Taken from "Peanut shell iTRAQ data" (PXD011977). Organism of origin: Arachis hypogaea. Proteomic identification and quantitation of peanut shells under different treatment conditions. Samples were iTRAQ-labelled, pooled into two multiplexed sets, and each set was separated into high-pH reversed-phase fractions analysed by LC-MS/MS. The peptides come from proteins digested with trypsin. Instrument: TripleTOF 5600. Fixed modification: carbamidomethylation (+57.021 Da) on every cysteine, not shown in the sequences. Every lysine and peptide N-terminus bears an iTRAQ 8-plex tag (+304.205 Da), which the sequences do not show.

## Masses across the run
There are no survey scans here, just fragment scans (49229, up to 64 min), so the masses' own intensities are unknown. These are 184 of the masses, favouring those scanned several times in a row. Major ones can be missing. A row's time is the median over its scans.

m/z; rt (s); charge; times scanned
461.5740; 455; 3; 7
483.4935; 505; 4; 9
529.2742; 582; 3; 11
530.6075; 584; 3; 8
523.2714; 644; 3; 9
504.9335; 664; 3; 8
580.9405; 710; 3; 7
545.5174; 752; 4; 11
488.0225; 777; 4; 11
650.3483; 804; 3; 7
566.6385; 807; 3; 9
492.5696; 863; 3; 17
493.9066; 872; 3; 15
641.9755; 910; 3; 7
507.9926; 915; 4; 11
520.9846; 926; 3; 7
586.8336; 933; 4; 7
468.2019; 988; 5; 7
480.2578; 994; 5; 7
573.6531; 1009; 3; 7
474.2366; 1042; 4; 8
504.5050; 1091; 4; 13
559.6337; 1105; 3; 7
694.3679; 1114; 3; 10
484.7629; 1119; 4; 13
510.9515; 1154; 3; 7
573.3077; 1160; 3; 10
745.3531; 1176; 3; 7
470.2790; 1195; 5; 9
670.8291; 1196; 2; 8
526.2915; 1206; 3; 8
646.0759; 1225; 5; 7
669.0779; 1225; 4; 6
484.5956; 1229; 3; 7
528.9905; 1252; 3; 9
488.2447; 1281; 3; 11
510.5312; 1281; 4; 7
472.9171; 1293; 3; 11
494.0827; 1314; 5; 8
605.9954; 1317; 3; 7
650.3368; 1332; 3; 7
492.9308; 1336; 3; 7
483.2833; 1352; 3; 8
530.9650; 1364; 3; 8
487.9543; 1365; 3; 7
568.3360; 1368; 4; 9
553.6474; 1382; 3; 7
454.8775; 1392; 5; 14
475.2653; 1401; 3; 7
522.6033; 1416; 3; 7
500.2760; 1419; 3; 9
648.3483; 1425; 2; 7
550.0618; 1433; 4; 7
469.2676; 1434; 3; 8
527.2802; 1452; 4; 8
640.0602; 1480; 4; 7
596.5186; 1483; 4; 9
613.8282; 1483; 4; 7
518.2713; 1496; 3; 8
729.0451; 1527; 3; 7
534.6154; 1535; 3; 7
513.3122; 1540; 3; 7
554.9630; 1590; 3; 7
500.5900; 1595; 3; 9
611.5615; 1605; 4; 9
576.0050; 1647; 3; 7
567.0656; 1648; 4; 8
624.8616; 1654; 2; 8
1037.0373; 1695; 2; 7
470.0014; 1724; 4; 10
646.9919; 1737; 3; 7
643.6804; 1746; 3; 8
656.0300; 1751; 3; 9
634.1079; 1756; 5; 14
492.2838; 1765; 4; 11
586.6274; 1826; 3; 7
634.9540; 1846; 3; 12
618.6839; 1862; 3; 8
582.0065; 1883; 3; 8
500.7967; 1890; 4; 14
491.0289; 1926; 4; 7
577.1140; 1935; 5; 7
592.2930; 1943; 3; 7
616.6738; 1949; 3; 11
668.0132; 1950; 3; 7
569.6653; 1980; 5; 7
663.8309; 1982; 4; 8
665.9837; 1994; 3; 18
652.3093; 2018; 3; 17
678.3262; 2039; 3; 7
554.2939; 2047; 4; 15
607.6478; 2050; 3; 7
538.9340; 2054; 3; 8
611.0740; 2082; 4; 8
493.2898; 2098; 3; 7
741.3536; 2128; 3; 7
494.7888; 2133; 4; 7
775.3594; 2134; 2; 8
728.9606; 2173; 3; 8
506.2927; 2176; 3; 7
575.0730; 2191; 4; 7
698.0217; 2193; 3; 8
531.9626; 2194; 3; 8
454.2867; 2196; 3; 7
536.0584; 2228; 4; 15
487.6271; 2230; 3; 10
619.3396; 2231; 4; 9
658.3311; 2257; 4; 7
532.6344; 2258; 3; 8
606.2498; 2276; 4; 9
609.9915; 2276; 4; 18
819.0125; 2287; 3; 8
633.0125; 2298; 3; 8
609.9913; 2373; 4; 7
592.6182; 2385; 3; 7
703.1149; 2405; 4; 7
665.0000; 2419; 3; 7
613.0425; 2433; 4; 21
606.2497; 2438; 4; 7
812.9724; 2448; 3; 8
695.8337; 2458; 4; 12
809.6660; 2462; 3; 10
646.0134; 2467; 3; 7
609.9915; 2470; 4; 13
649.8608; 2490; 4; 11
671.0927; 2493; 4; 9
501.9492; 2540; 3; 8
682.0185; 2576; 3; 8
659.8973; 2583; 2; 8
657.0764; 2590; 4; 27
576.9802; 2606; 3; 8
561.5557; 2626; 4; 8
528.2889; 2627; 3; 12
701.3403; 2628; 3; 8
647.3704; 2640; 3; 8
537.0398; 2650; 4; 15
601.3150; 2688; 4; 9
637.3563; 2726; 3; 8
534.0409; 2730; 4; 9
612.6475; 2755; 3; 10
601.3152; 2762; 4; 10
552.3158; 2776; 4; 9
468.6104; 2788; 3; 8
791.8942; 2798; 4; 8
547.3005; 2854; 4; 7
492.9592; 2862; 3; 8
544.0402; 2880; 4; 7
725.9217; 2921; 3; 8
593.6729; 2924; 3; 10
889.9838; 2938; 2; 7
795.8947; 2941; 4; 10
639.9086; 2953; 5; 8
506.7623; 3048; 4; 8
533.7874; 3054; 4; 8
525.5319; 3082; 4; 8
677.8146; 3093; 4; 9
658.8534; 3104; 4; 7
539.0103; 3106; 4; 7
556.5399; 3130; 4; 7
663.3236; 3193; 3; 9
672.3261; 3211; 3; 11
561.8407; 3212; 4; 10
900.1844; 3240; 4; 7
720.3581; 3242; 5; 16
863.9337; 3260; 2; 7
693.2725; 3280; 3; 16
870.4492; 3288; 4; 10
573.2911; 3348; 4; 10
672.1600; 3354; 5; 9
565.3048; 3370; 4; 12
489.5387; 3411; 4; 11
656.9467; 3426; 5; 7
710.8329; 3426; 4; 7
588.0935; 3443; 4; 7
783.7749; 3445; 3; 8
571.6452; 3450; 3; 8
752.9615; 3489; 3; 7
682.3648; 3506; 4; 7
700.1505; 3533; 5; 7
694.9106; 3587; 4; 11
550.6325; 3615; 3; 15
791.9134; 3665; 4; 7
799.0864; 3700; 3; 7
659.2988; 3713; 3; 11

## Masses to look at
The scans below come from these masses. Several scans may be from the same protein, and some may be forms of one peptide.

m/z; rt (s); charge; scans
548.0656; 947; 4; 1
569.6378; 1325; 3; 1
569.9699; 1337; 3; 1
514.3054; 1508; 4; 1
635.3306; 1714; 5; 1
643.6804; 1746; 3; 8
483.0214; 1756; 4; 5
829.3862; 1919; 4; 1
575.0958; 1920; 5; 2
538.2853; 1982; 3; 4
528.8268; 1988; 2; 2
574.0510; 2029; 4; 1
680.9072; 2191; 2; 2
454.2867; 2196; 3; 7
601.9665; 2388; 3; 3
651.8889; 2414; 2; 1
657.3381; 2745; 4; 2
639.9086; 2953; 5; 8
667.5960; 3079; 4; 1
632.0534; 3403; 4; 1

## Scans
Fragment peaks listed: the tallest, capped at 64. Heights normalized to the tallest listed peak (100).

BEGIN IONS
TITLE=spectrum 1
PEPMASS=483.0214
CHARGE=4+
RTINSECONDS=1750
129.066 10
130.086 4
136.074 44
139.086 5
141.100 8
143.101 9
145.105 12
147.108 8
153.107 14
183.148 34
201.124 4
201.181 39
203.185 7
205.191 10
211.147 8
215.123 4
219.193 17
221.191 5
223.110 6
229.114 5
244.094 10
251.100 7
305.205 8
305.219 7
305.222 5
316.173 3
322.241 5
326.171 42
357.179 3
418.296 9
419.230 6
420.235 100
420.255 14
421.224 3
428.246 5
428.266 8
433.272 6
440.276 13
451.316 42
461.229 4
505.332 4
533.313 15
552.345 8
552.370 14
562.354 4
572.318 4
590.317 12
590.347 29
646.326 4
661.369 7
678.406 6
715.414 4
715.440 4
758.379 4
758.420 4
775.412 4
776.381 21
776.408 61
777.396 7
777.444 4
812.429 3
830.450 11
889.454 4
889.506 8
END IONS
Peptide: DLGADLPIDYTK - 0.99
From: Enoyl reductase (ER) domain-containing protein (Ahy_B06g085054, A0A444YTE4) (or a close relative)
Assigned peaks: 129.066 = internal-GA, 136.074 = imm. Y, 183.148 = internal-LP-28, 201.124 = internal-DL-28, 211.147 = internal-LP, 229.114 = internal-DL, 244.094 = internal-GAD, 326.171 = internal-DLP, 357.179 = internal-LGAD, 420.235 = b1, 451.316 = y1, 505.332 = a2, 533.313 = b2, 552.370 = y2, 562.354 = a3, 572.318 = b3-18, 590.347 = b3, 661.369 = b4, 715.440 = y3, 758.379 = b5-18, 776.408 = b5, 812.429 = y4-18, 830.450 = y4, 889.506 = b6

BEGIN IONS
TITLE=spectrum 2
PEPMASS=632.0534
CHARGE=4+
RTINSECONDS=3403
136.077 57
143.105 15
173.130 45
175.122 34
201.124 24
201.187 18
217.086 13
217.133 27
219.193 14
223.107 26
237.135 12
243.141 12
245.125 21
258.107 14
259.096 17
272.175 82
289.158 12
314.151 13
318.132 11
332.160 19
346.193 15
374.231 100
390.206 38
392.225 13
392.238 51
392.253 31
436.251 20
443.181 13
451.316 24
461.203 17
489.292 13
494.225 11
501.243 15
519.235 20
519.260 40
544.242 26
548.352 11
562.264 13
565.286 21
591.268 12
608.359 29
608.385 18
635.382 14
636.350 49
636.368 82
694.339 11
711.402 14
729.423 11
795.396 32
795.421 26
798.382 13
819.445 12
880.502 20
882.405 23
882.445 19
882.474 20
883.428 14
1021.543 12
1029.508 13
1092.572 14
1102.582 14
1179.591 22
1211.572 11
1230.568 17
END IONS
Peptide: SPFPFSETVEAFSYLETNR - 0.99
From: a variant or close relative of Enoyl reductase (ER) domain-containing protein (Ahy_B06g085054, A0A444YTE4)
Assigned peaks: 136.077 = imm. Y, 175.122 = y1, 289.158 = y2, 314.151 = internal-PFS-18, 318.132 = internal-SET, 332.160 = internal-PFS, 390.206 = y3, 392.238 = b1, 461.203 = internal-PFSE, 489.292 = b2, 501.243 = y4-18, 519.260 = y4, 608.359 = a3, 636.368 = b3, 795.396 = y6, 880.502 = b5, 882.445 = y7, 1029.508 = y8, 1179.591 = b8-18, 1211.572 = y10-18

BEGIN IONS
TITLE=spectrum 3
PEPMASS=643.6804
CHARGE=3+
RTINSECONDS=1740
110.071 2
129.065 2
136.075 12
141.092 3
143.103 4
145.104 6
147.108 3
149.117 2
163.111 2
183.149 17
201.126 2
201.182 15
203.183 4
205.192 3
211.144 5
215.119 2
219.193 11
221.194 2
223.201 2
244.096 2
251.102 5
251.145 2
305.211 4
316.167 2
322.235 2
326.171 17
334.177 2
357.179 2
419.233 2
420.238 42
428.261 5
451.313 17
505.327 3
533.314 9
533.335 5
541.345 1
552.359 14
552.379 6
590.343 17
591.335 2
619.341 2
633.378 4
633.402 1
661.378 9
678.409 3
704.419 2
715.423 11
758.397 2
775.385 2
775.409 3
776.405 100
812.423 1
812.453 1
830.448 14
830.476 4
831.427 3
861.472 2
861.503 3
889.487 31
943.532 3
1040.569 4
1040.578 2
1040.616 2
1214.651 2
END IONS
The same neutral mass as scan 1, in a different charge state and at about the same time. Recurring here: that scan's b2, b3, b4, b5, b6, y1, y2 and y4.
Peptide: DLGADLPIDYTK - 0.99
From: Enoyl reductase (ER) domain-containing protein (Ahy_B06g085054, A0A444YTE4) (or a close relative)
Assigned peaks: 129.065 = internal-GA, 136.075 = imm. Y, 183.149 = internal-LP-28, 211.144 = internal-LP, 305.211 = intact tag, 326.171 = internal-DLP, 357.179 = internal-LGAD, 420.238 = b1, 451.313 = y1, 505.327 = a2, 533.314 = b2, 552.359 = y2, 590.343 = b3, 633.378 = a4, 661.378 = b4, 715.423 = y3, 758.397 = b5-18, 776.405 = b5, 812.453 = y4-18, 830.448 = y4, 889.487 = b6, 943.532 = y5, 1040.578 = y6, 1214.651 = b9

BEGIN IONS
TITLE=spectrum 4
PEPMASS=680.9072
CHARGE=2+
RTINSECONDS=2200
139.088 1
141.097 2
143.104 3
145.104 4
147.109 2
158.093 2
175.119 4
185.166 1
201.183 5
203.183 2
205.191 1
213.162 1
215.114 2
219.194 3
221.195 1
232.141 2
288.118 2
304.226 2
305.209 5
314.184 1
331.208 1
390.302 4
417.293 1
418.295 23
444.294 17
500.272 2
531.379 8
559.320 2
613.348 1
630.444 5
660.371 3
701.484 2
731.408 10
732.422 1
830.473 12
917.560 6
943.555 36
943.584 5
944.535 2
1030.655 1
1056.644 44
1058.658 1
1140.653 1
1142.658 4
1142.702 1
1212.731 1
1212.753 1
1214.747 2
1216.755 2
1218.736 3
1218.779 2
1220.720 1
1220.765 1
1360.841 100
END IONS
Peptide: ILVATDLVGR - 0.99
From: RNA helicase (Ahy_A02g009950, A0A445EIW8)
Assigned peaks: 158.093 = y1-17, 175.119 = y1, 215.114 = y2-17, 232.141 = y2, 288.118 = internal-ATD, 305.209 = intact tag, 314.184 = y3-17, 331.208 = y3, 390.302 = a1, 418.295 = b1, 444.294 = y4, 531.379 = b2, 559.320 = y5, 630.444 = b3, 660.371 = y6, 701.484 = b4, 731.408 = y7, 732.422 = y7 13C, 830.473 = y8, 917.560 = b6, 943.555 = y9, 1030.655 = b7, 1360.841 = precursor

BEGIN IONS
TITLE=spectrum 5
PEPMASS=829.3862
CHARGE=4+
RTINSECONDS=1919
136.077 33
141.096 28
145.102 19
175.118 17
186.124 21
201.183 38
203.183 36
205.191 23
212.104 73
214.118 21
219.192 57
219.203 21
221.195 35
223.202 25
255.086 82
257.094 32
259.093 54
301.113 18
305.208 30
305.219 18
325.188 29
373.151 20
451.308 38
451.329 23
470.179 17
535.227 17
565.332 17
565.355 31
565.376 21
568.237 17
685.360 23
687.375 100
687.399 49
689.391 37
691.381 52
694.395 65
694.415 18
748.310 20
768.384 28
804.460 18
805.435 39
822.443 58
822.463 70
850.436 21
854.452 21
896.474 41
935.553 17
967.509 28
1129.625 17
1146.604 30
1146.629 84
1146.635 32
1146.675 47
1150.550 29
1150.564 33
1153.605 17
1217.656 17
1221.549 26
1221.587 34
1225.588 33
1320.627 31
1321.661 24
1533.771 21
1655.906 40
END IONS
Peptide: unidentified

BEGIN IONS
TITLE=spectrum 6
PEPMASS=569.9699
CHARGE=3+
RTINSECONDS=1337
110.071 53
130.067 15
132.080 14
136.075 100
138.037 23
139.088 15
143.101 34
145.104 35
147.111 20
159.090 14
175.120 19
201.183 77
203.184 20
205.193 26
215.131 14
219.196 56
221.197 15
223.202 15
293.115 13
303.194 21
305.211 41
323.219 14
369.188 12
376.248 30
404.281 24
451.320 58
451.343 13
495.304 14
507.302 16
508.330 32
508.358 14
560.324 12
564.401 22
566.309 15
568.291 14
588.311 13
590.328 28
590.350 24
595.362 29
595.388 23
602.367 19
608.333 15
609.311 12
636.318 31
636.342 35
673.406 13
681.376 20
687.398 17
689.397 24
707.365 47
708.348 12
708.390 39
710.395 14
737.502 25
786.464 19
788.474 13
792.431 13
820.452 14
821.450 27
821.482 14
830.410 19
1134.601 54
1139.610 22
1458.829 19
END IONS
Peptide: AMEALYESGK as its M+1 isotope - 0.99
From: NADP-dependent oxidoreductase domain-containing protein (Ahy_B04g072631, A0A444ZNL5)
Assigned peaks: 136.075 = imm. Y, 305.211 = intact tag, 376.248 = b1, 451.320 = y1, 507.302 = b2, 508.330 = y2, 595.362 = y3, 608.333 = a3, 636.342 = b3, 707.365 = b4, 820.452 = b5, 821.450 = b5 13C

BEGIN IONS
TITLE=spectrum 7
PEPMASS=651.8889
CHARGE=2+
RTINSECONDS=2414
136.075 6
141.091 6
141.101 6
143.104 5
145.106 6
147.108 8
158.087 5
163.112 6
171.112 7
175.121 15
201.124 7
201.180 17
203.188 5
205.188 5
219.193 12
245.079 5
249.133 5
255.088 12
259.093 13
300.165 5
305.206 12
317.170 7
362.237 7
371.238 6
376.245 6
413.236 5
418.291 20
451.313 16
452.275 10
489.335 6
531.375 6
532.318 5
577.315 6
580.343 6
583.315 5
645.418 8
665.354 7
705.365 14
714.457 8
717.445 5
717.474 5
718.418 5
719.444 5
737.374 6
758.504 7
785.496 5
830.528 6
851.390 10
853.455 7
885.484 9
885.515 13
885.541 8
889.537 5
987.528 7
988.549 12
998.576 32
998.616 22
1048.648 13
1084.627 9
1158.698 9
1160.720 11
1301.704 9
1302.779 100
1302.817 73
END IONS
Peptide: LGELLQVAR - 0.90
From: NADP-dependent oxidoreductase domain-containing protein (Ahy_B04g072631, A0A444ZNL5)
Assigned peaks: 175.121 = y1, 717.445 = b4, 830.528 = b5, 885.515 = y8, 1302.817 = precursor

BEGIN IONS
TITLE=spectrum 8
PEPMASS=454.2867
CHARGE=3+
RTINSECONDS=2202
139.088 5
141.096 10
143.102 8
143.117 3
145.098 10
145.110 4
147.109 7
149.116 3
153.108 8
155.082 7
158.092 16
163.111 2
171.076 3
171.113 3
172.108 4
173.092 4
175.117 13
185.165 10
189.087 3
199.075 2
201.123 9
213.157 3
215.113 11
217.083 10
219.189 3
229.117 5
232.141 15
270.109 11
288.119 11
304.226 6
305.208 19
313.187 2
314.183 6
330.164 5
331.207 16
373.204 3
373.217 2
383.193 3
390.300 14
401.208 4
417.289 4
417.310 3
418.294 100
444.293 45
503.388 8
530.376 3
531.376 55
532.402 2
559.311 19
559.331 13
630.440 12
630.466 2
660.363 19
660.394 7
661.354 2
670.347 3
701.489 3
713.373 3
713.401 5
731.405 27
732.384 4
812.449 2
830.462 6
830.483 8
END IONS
Same neutral mass as scan 4, in a different charge state and at about the same time. Shared peaks include that scan's y1, y2, y3, y4, y5, y6, y7 and y8.
Peptide: ILVATDLVGR - 0.99
From: RNA helicase (Ahy_A02g009950, A0A445EIW8)
Assigned peaks: 143.117 = internal-VA-28, 145.098 = internal-AT-28, 155.082 = internal-AT-18, 158.092 = y1-17, 171.113 = internal-VA, 173.092 = internal-AT, 175.117 = y1, 185.165 = internal-LV-28, 189.087 = internal-TD-28, 201.123 = internal-DL-28, 213.157 = internal-LV, 215.113 = y2-17, 217.083 = internal-TD, 229.117 = internal-DL, 232.141 = y2, 270.109 = internal-ATD-18, 288.119 = internal-ATD, 305.208 = intact tag, 314.183 = y3-17, 330.164 = internal-TDL, 331.207 = y3, 390.300 = a1, 418.294 = b1, 444.293 = y4, 503.388 = a2, 531.376 = b2, 559.311 = y5, 630.440 = b3, 660.363 = y6, 701.489 = b4, 713.401 = y7-18, 731.405 = y7, 812.449 = y8-18, 830.483 = y8

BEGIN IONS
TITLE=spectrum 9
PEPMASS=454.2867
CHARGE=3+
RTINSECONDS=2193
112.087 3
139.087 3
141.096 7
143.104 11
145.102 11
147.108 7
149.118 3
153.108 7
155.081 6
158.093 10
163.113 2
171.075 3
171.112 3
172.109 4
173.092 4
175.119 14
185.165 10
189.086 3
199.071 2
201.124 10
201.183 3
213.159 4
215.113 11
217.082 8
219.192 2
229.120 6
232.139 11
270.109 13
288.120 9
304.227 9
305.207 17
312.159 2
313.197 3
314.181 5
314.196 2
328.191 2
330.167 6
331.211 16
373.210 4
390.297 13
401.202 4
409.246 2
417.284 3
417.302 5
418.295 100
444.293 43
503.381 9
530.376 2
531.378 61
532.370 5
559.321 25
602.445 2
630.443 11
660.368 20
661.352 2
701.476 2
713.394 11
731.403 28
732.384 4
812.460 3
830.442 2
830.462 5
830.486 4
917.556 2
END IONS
Same precursor as scan 8 and at about the same time. Shared peaks include scan 8's b4, y1, y2, y3, y4, y5, y6 and y7.
Peptide: ILVATDLVGR - 0.99
From: RNA helicase (Ahy_A02g009950, A0A445EIW8)
Assigned peaks: 112.087 = imm. R-17, 155.081 = internal-AT-18, 158.093 = y1-17, 171.112 = internal-VA, 173.092 = internal-AT, 175.119 = y1, 185.165 = internal-LV-28, 189.086 = internal-TD-28, 199.071 = internal-TD-18, 201.124 = internal-DL-28, 213.159 = internal-LV, 215.113 = y2-17, 217.082 = internal-TD, 229.120 = internal-DL, 232.139 = y2, 270.109 = internal-ATD-18, 288.120 = internal-ATD, 305.207 = intact tag, 312.159 = internal-TDL-18, 313.197 = y3-18, 314.181 = y3-17, 328.191 = internal-DLV, 330.167 = internal-TDL, 331.211 = y3, 390.297 = a1, 401.202 = internal-ATDL, 418.295 = b1, 444.293 = y4, 503.381 = a2, 531.378 = b2, 559.321 = y5, 602.445 = a3, 630.443 = b3, 660.368 = y6, 701.476 = b4, 713.394 = y7-18, 731.403 = y7, 812.460 = y8-18, 830.462 = y8, 917.556 = b6

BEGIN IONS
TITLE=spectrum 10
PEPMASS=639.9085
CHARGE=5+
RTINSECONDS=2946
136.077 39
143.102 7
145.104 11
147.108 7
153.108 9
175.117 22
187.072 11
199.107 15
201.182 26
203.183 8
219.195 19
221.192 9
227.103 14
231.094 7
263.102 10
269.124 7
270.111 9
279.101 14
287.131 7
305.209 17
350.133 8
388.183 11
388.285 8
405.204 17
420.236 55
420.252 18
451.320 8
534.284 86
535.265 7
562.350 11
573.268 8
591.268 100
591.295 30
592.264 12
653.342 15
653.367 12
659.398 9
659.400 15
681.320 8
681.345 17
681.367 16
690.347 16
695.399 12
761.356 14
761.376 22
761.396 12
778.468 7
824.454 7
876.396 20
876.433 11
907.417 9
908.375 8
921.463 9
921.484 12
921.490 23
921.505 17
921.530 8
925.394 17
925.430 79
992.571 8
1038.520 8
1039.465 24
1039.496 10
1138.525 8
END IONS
Peptide: DNFEDLPEKFDVVYDAVGETER - 0.99
From: Enoyl reductase (ER) domain-containing protein (Ahy_B06g085054, A0A444YTE4)
Assigned peaks: 136.077 = imm. Y, 175.117 = y1, 187.072 = internal-DA, 199.107 = internal-PE-28, 227.103 = internal-PE, 231.094 = internal-ET, 263.102 = internal-FD, 287.131 = y2-17, 305.209 = intact tag, 350.133 = internal-YDA, 388.183 = y3-17, 405.204 = y3, 420.236 = b1, 534.284 = b2, 562.350 = internal-EK, 573.268 = y5-18, 591.268 = y5, 592.264 = y5 13C, 653.367 = a3, 659.398 = internal-PEK, 681.345 = b3, 690.347 = y6, 695.399 = internal-KFD, 761.376 = y7, 876.396 = y8, 907.417 = b5-18, 908.375 = b5-17, 921.490 = internal-PEKFD, 925.430 = b5, 1038.520 = b6, 1039.465 = y9, 1138.525 = y10

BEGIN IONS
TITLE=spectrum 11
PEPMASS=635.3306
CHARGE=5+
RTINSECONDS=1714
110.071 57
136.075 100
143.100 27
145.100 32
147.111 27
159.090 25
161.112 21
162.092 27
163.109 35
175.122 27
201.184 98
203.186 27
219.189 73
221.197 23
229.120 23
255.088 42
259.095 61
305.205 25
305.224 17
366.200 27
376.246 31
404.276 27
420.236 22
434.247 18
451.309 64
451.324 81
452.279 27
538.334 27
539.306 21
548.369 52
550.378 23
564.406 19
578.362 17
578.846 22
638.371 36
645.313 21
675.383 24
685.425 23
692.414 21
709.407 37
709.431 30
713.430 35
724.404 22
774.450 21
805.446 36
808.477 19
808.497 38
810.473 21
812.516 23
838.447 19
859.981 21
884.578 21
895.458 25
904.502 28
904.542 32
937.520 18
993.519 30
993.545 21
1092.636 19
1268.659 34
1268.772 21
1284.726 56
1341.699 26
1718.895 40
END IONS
Peptide: FKVGDEVYGDINENALDHPK - 0.99
From: Enoyl reductase (ER) domain-containing protein (Ahy_B06g085054, A0A444YTE4)
Assigned peaks: 110.071 = imm. H, 136.075 = imm. Y, 451.324 = y1, 452.279 = b1, 548.369 = y2, 578.362 = b5^2, 685.425 = y3, 692.414 = b7^2, 859.981 = b10^2, 884.578 = b2, 895.458 = y13^2, 1284.726 = b6, 1341.699 = y9, 1718.895 = b10

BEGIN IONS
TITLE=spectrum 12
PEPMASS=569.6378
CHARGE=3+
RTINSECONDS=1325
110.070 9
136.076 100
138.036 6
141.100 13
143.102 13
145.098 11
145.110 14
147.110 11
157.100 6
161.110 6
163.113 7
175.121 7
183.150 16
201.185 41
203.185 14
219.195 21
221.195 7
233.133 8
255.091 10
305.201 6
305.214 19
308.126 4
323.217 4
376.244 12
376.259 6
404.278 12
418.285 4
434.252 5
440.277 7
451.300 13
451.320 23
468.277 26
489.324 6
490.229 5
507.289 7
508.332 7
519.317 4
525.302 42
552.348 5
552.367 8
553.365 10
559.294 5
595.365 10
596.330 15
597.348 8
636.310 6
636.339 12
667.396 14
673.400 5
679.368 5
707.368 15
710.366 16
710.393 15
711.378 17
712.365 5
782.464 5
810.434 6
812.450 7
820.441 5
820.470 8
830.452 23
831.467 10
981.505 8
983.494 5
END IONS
Peptide: AMEALYESGK - 0.99
From: NADP-dependent oxidoreductase domain-containing protein (Ahy_B04g072631, A0A444ZNL5)
Assigned peaks: 136.076 = imm. Y, 305.214 = intact tag, 376.244 = b1, 451.320 = y1, 507.289 = b2, 508.332 = y2, 595.365 = y3, 636.339 = b3, 679.368 = a4, 707.368 = b4, 820.441 = b5, 983.494 = b6

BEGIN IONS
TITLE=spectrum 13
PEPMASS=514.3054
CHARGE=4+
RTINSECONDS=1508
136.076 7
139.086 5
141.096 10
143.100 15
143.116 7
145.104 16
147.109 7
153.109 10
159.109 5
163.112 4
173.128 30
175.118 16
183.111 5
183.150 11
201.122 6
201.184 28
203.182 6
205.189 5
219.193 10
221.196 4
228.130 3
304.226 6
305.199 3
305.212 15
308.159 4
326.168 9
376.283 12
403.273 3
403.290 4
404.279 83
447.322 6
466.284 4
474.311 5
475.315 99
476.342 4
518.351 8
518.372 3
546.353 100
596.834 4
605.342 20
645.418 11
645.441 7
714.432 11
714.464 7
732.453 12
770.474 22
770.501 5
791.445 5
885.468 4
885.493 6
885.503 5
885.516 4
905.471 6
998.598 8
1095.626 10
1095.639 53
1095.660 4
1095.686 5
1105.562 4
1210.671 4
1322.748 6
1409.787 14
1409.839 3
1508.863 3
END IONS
Peptide: VAAVSLNPIDYKR - 0.99
From: Enoyl reductase (ER) domain-containing protein (Ahy_B06g085054, A0A444YTE4)
Assigned peaks: 136.076 = imm. Y, 173.128 = internal-SL-28, 175.118 = y1, 183.111 = internal-SL-18, 201.122 = internal-SL, 228.130 = internal-LN, 305.212 = intact tag, 326.168 = internal-PID, 376.283 = a1, 404.279 = b1, 447.322 = a2, 475.315 = b2, 518.351 = a3, 546.353 = b3, 596.834 = y7-17^2, 605.342 = y7^2, 645.418 = b4, 714.432 = b5-18, 732.453 = b5, 770.474 = y3, 885.503 = y4, 998.598 = y5, 1095.639 = y6, 1322.748 = y8, 1409.787 = y9, 1508.863 = y10

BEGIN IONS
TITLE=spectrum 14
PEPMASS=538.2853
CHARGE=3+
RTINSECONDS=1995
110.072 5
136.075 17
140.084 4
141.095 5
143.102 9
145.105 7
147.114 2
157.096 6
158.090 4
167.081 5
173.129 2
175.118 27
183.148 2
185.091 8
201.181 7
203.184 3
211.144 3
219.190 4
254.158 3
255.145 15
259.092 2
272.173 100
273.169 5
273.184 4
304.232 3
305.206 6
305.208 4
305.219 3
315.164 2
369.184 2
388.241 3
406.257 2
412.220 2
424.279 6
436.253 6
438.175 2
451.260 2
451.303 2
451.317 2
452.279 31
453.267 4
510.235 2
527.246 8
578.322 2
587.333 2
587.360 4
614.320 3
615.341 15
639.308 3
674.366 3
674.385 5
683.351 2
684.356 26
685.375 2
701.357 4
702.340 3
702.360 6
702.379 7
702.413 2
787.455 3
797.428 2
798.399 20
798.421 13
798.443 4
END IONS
Peptide: FYSLPSLNDPR - 0.99
From: Aconitate hydratase (Ahy_A03g015651, A0A445E1C3)
Assigned peaks: 136.075 = imm. Y, 158.090 = y1-17, 175.118 = y1, 183.148 = internal-LP-28, 185.091 = y3-18^2, 211.144 = internal-LP, 254.158 = y2-18, 255.145 = y2-17, 272.173 = y2, 305.208 = intact tag, 315.164 = internal-SLN, 369.184 = y3-18, 412.220 = internal-PSLN, 424.279 = a1, 452.279 = b1, 527.246 = internal-PSLND, 587.360 = a2, 614.320 = y5, 615.341 = b2, 674.385 = a3, 683.351 = y6-18, 684.356 = b3-18, 701.357 = y6, 702.379 = b3, 797.428 = b4-18, 798.421 = y7

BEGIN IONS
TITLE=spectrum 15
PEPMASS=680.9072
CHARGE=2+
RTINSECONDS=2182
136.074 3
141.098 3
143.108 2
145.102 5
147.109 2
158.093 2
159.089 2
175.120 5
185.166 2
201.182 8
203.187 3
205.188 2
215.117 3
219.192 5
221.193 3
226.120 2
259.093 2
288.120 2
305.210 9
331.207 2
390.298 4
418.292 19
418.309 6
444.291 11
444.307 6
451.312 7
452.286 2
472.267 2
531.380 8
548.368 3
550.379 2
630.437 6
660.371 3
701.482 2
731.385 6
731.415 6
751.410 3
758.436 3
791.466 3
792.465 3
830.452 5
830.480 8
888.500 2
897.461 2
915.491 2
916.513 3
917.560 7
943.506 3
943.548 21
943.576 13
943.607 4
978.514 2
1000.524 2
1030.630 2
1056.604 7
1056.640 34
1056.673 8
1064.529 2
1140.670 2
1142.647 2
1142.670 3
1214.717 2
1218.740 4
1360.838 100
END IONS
Same precursor as scan 4 and at about the same time. The peaks in common include scan 4's b6, y1, y3, y4, y6, y7, y8 and y9.
Peptide: ILVATDLVGR - 0.99
From: RNA helicase (Ahy_A02g009950, A0A445EIW8)
Assigned peaks: 158.093 = y1-17, 175.120 = y1, 215.117 = y2-17, 288.120 = internal-ATD, 305.210 = intact tag, 331.207 = y3, 390.298 = a1, 418.292 = b1, 444.291 = y4, 472.267 = y9^2, 531.380 = b2, 630.437 = b3, 660.371 = y6, 701.482 = b4, 731.415 = y7, 830.480 = y8, 917.560 = b6, 943.548 = y9, 1030.630 = b7, 1360.838 = precursor

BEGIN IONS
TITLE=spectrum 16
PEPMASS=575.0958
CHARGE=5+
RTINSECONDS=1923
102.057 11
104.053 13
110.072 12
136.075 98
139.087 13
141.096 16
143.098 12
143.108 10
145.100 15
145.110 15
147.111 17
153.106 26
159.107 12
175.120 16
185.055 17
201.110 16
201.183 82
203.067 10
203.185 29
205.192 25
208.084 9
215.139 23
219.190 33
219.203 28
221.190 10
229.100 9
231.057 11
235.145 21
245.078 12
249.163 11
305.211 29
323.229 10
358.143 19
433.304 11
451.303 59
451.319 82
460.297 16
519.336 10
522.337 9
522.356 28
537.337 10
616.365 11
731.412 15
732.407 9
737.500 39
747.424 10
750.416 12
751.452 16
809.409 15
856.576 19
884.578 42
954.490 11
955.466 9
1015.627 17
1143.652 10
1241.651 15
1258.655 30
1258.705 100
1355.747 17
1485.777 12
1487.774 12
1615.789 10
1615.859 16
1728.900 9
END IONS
Peptide: KFMQDPMEIYVDDEAK - 0.99
From: RNA helicase (Ahy_A02g009950, A0A445EIW8)
Assigned peaks: 102.057 = imm. E, 104.053 = imm. M, 136.075 = imm. Y, 305.211 = intact tag, 358.143 = internal-PME, 433.304 = y1-18, 451.319 = y1, 522.356 = y2, 737.500 = b1, 856.576 = a2, 884.578 = b2, 1015.627 = b3, 1143.652 = b4, 1241.651 = b5-17, 1258.705 = b5, 1355.747 = b6, 1615.859 = b8, 1728.900 = b9

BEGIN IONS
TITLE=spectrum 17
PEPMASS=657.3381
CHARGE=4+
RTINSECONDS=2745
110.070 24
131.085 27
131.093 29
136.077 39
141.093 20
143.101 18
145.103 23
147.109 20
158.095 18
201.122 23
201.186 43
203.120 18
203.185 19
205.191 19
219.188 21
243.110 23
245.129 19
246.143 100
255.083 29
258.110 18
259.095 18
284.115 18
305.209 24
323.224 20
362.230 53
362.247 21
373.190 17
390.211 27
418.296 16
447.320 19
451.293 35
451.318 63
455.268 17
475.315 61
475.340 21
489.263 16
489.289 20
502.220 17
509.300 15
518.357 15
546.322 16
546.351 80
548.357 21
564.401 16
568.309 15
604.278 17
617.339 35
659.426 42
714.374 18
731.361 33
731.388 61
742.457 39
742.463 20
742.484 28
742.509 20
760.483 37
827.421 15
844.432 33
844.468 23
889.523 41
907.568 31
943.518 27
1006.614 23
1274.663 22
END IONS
Peptide: GLAITFVSSTADSEVLNQVQSR - 0.99
From: RNA helicase (Ahy_A02g009950, A0A445EIW8)
Assigned peaks: 158.095 = y1-17, 243.110 = internal-NQ, 245.129 = y2-17, 305.209 = intact tag, 362.230 = b1, 373.190 = y3-17, 390.211 = y3, 447.320 = a2, 455.268 = internal-VLNQ, 475.315 = b2, 489.289 = y4, 518.357 = a3, 546.351 = b3, 617.339 = y5, 659.426 = b4, 714.374 = y6-17, 731.388 = y6, 742.484 = b5-18, 760.483 = b5, 827.421 = y7-17, 844.468 = y7, 889.523 = b6-18, 907.568 = b6, 943.518 = y8, 1006.614 = b7, 1274.663 = y11

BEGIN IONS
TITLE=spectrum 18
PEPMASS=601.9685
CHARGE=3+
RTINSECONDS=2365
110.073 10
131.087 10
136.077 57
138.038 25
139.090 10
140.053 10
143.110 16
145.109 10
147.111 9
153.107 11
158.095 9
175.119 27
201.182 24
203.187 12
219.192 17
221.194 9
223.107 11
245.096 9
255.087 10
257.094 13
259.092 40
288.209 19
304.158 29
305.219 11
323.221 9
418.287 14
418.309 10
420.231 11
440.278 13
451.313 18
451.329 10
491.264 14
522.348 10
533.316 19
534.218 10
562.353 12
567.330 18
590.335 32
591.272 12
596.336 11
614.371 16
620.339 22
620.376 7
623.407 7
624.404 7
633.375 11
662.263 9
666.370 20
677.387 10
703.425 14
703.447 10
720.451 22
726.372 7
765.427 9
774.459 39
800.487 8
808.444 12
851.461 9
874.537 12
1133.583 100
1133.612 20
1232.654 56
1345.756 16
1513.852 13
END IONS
Peptide: FDVVYDAVGETER - 0.99
From: Enoyl reductase (ER) domain-containing protein (Ahy_B06g085054, A0A444YTE4)
Assigned peaks: 136.077 = imm. Y, 158.095 = y1-17, 175.119 = y1, 304.158 = y2, 591.272 = y5, 666.370 = b3, 765.427 = b4

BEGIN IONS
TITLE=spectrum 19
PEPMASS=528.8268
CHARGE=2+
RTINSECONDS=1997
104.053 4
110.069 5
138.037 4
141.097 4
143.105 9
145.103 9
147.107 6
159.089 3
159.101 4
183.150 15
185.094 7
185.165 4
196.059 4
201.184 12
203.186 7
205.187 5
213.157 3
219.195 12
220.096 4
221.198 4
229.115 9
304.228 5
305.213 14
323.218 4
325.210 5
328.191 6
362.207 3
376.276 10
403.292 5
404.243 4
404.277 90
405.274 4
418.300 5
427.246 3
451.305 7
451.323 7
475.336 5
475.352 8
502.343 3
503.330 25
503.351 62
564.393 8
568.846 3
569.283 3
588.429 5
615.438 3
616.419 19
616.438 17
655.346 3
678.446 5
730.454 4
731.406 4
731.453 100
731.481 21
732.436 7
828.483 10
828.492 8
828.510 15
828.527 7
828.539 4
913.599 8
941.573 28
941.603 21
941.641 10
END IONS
Peptide: VVIDPIP - 0.98
From: Enoyl reductase (ER) domain-containing protein (Ahy_B06g085054, A0A444YTE4)
Assigned peaks: 185.165 = internal-VI-28, 213.157 = internal-VI, 229.115 = internal-ID, 305.213 = intact tag, 328.191 = internal-VID, 376.276 = a1, 404.277 = b1, 405.274 = b1 13C, 475.352 = a2, 503.351 = b2, 588.429 = a3, 616.438 = b3, 731.453 = b4, 828.510 = b5, 913.599 = a6, 941.603 = b6

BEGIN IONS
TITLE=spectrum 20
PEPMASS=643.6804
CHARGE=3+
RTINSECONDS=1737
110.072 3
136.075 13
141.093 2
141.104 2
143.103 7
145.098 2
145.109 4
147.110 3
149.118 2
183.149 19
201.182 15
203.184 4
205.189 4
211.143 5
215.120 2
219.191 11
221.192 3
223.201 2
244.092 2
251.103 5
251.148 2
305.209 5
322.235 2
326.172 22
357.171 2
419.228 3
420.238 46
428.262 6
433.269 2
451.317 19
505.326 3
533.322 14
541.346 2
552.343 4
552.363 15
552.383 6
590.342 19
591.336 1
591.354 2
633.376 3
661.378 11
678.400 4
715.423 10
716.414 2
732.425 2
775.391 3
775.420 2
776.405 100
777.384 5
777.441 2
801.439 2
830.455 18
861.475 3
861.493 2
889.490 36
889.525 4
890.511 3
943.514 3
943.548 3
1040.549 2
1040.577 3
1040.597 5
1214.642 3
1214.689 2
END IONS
Same precursor as scan 3 and at about the same time. Shared peaks include that scan's b6, b9, y1, y2, y3, y4, y5 and y6.
Peptide: DLGADLPIDYTK - 0.99
From: Enoyl reductase (ER) domain-containing protein (Ahy_B06g085054, A0A444YTE4) (or a close relative)
Assigned peaks: 136.075 = imm. Y, 183.149 = internal-LP-28, 211.143 = internal-LP, 244.092 = internal-GAD, 305.209 = intact tag, 326.172 = internal-DLP, 357.171 = internal-LGAD, 420.238 = b1, 451.317 = y1, 505.326 = a2, 533.322 = b2, 552.363 = y2, 590.342 = b3, 591.336 = b3 13C, 591.354 = b3 13C, 633.376 = a4, 661.378 = b4, 715.423 = y3, 716.414 = y3 13C, 776.405 = b5, 830.455 = y4, 861.493 = a6, 889.490 = b6, 943.548 = y5, 1040.597 = y6, 1214.642 = b9

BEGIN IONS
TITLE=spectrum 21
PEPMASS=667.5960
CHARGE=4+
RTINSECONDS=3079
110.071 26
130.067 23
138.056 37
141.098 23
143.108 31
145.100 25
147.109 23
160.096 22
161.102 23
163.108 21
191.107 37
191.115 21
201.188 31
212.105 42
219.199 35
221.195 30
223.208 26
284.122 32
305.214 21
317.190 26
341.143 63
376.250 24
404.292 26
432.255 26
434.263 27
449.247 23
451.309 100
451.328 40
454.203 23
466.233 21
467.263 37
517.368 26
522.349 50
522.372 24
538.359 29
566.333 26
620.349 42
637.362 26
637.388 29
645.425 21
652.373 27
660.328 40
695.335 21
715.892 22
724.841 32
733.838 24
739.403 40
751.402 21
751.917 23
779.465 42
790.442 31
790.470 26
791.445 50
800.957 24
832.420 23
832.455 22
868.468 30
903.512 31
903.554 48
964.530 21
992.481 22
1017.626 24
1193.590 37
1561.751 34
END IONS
Peptide: ENFHVFDWSIPNELLAK - 0.90
From: NADP-dependent oxidoreductase domain-containing protein (Ahy_B04g072631, A0A444ZNL5)
Assigned peaks: 110.071 = imm. H, 305.214 = intact tag, 434.263 = b1, 451.309 = y1, 466.233 = b5^2, 522.349 = y2, 695.335 = b3, 724.841 = b9-18^2, 733.838 = b9^2, 832.420 = b4, 1193.590 = b7, 1561.751 = b10-18

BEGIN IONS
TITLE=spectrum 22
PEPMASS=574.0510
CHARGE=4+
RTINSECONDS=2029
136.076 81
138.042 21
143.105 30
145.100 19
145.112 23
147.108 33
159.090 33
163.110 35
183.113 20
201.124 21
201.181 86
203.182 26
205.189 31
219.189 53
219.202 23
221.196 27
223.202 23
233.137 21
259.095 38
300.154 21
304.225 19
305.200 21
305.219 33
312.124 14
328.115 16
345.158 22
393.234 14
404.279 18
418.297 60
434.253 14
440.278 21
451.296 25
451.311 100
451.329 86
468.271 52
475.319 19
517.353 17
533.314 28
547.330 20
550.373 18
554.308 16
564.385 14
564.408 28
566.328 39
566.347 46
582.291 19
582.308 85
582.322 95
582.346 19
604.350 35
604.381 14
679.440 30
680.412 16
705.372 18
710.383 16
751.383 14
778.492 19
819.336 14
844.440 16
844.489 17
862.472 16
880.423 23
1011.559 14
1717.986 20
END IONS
Peptide: YNPYTN[Deamidated]EVDIVIDK as its M+1 isotope - 0.50; YNPYTNEVDIVIDK as its M+2 isotope - 0.40
From: Strictosidine synthase conserved region domain-containing protein (Ahy_A03g013770, A0A445DW73)
Assigned peaks for the first candidate: 136.076 = imm. Y, 440.278 = a1, 451.311 = y1, 468.271 = b1, 554.308 = a2, 566.347 = y2, 582.322 = b2, 679.440 = y3, 778.492 = y4

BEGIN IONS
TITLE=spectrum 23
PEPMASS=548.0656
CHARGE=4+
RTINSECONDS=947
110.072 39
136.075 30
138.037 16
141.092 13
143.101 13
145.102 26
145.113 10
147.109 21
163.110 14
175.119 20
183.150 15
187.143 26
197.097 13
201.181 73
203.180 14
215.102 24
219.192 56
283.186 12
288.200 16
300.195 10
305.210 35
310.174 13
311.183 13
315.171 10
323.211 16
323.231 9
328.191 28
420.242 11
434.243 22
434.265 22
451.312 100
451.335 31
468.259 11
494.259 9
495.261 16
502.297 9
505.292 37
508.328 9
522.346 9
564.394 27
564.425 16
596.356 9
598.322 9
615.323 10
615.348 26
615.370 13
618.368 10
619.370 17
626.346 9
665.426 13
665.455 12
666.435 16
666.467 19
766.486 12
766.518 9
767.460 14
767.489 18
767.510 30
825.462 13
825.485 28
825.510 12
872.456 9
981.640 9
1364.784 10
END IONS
Peptide: EALQEGKPIPTELR - 0.90
From: Brix domain-containing protein (Ahy_B05g078213, A0A444Z6K9)
Assigned peaks: 175.119 = y1, 288.200 = y2, 305.210 = intact tag, 434.265 = b1, 505.292 = b2, 598.322 = y5-17, 615.348 = y5, 618.368 = b3, 825.485 = y7, 1364.784 = b7

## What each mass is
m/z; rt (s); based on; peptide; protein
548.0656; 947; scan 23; EALQEGKPIPTELR; Brix domain-containing protein (A0A444Z6K9)
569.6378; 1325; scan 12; AMEALYESGK; NADP-dependent oxidoreductase domain-containing protein (A0A444ZNL5)
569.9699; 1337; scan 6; AMEALYESGK as its M+1 isotope; NADP-dependent oxidoreductase domain-containing protein (A0A444ZNL5)
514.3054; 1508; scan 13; VAAVSLNPIDYKR; Enoyl reductase (ER) domain-containing protein (A0A444YTE4)
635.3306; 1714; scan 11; FKVGDEVYGDINENALDHPK; Enoyl reductase (ER) domain-containing protein (A0A444YTE4)
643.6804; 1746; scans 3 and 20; DLGADLPIDYTK; Enoyl reductase (ER) domain-containing protein (A0A444YTE4) (or a close relative)
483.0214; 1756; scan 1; DLGADLPIDYTK; Enoyl reductase (ER) domain-containing protein (A0A444YTE4) (or a close relative)
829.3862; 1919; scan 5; unlabelled; -
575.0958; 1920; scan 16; KFMQDPMEIYVDDEAK; RNA helicase (A0A445EIW8)
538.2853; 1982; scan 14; FYSLPSLNDPR; Aconitate hydratase (A0A445E1C3)
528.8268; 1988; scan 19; VVIDPIP; Enoyl reductase (ER) domain-containing protein (A0A444YTE4)
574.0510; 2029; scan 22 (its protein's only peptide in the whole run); YNPYTN[Deamidated]EVDIVIDK as its M+1 isotope (uncertain); Strictosidine synthase conserved region domain-containing protein (A0A445DW73) (rests on one peptide)
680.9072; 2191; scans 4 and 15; ILVATDLVGR; RNA helicase (A0A445EIW8)
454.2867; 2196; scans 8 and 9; ILVATDLVGR; RNA helicase (A0A445EIW8)
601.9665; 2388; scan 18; FDVVYDAVGETER; Enoyl reductase (ER) domain-containing protein (A0A444YTE4)
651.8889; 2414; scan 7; LGELLQVAR; NADP-dependent oxidoreductase domain-containing protein (A0A444ZNL5)
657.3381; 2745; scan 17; GLAITFVSSTADSEVLNQVQSR; RNA helicase (A0A445EIW8)
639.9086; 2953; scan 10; DNFEDLPEKFDVVYDAVGETER; Enoyl reductase (ER) domain-containing protein (A0A444YTE4)
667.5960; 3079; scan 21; ENFHVFDWSIPNELLAK; NADP-dependent oxidoreductase domain-containing protein (A0A444ZNL5)
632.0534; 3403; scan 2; SPFPFSETVEAFSYLETNR; a variant or close relative of Enoyl reductase (ER) domain-containing protein (A0A444YTE4)

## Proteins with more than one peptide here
- Scans 1, 2, 3, 10, 11, 13, 18, 19 and 20: 7 peptides of Enoyl reductase (ER) domain-containing protein (Ahy_B06g085054, A0A444YTE4) or of its close relatives.
- Scans 4, 8, 9, 15, 16 and 17: 3 peptides of RNA helicase (Ahy_A02g009950, A0A445EIW8). These scans cover residues 749-764, 848-857 and 893-914 of its 948 residues.
- Scans 6, 7, 12 and 21: 3 peptides of NADP-dependent oxidoreductase domain-containing protein (Ahy_B04g072631, A0A444ZNL5). These scans cover residues 144-153, 167-175 and 265-281 of its 316 residues.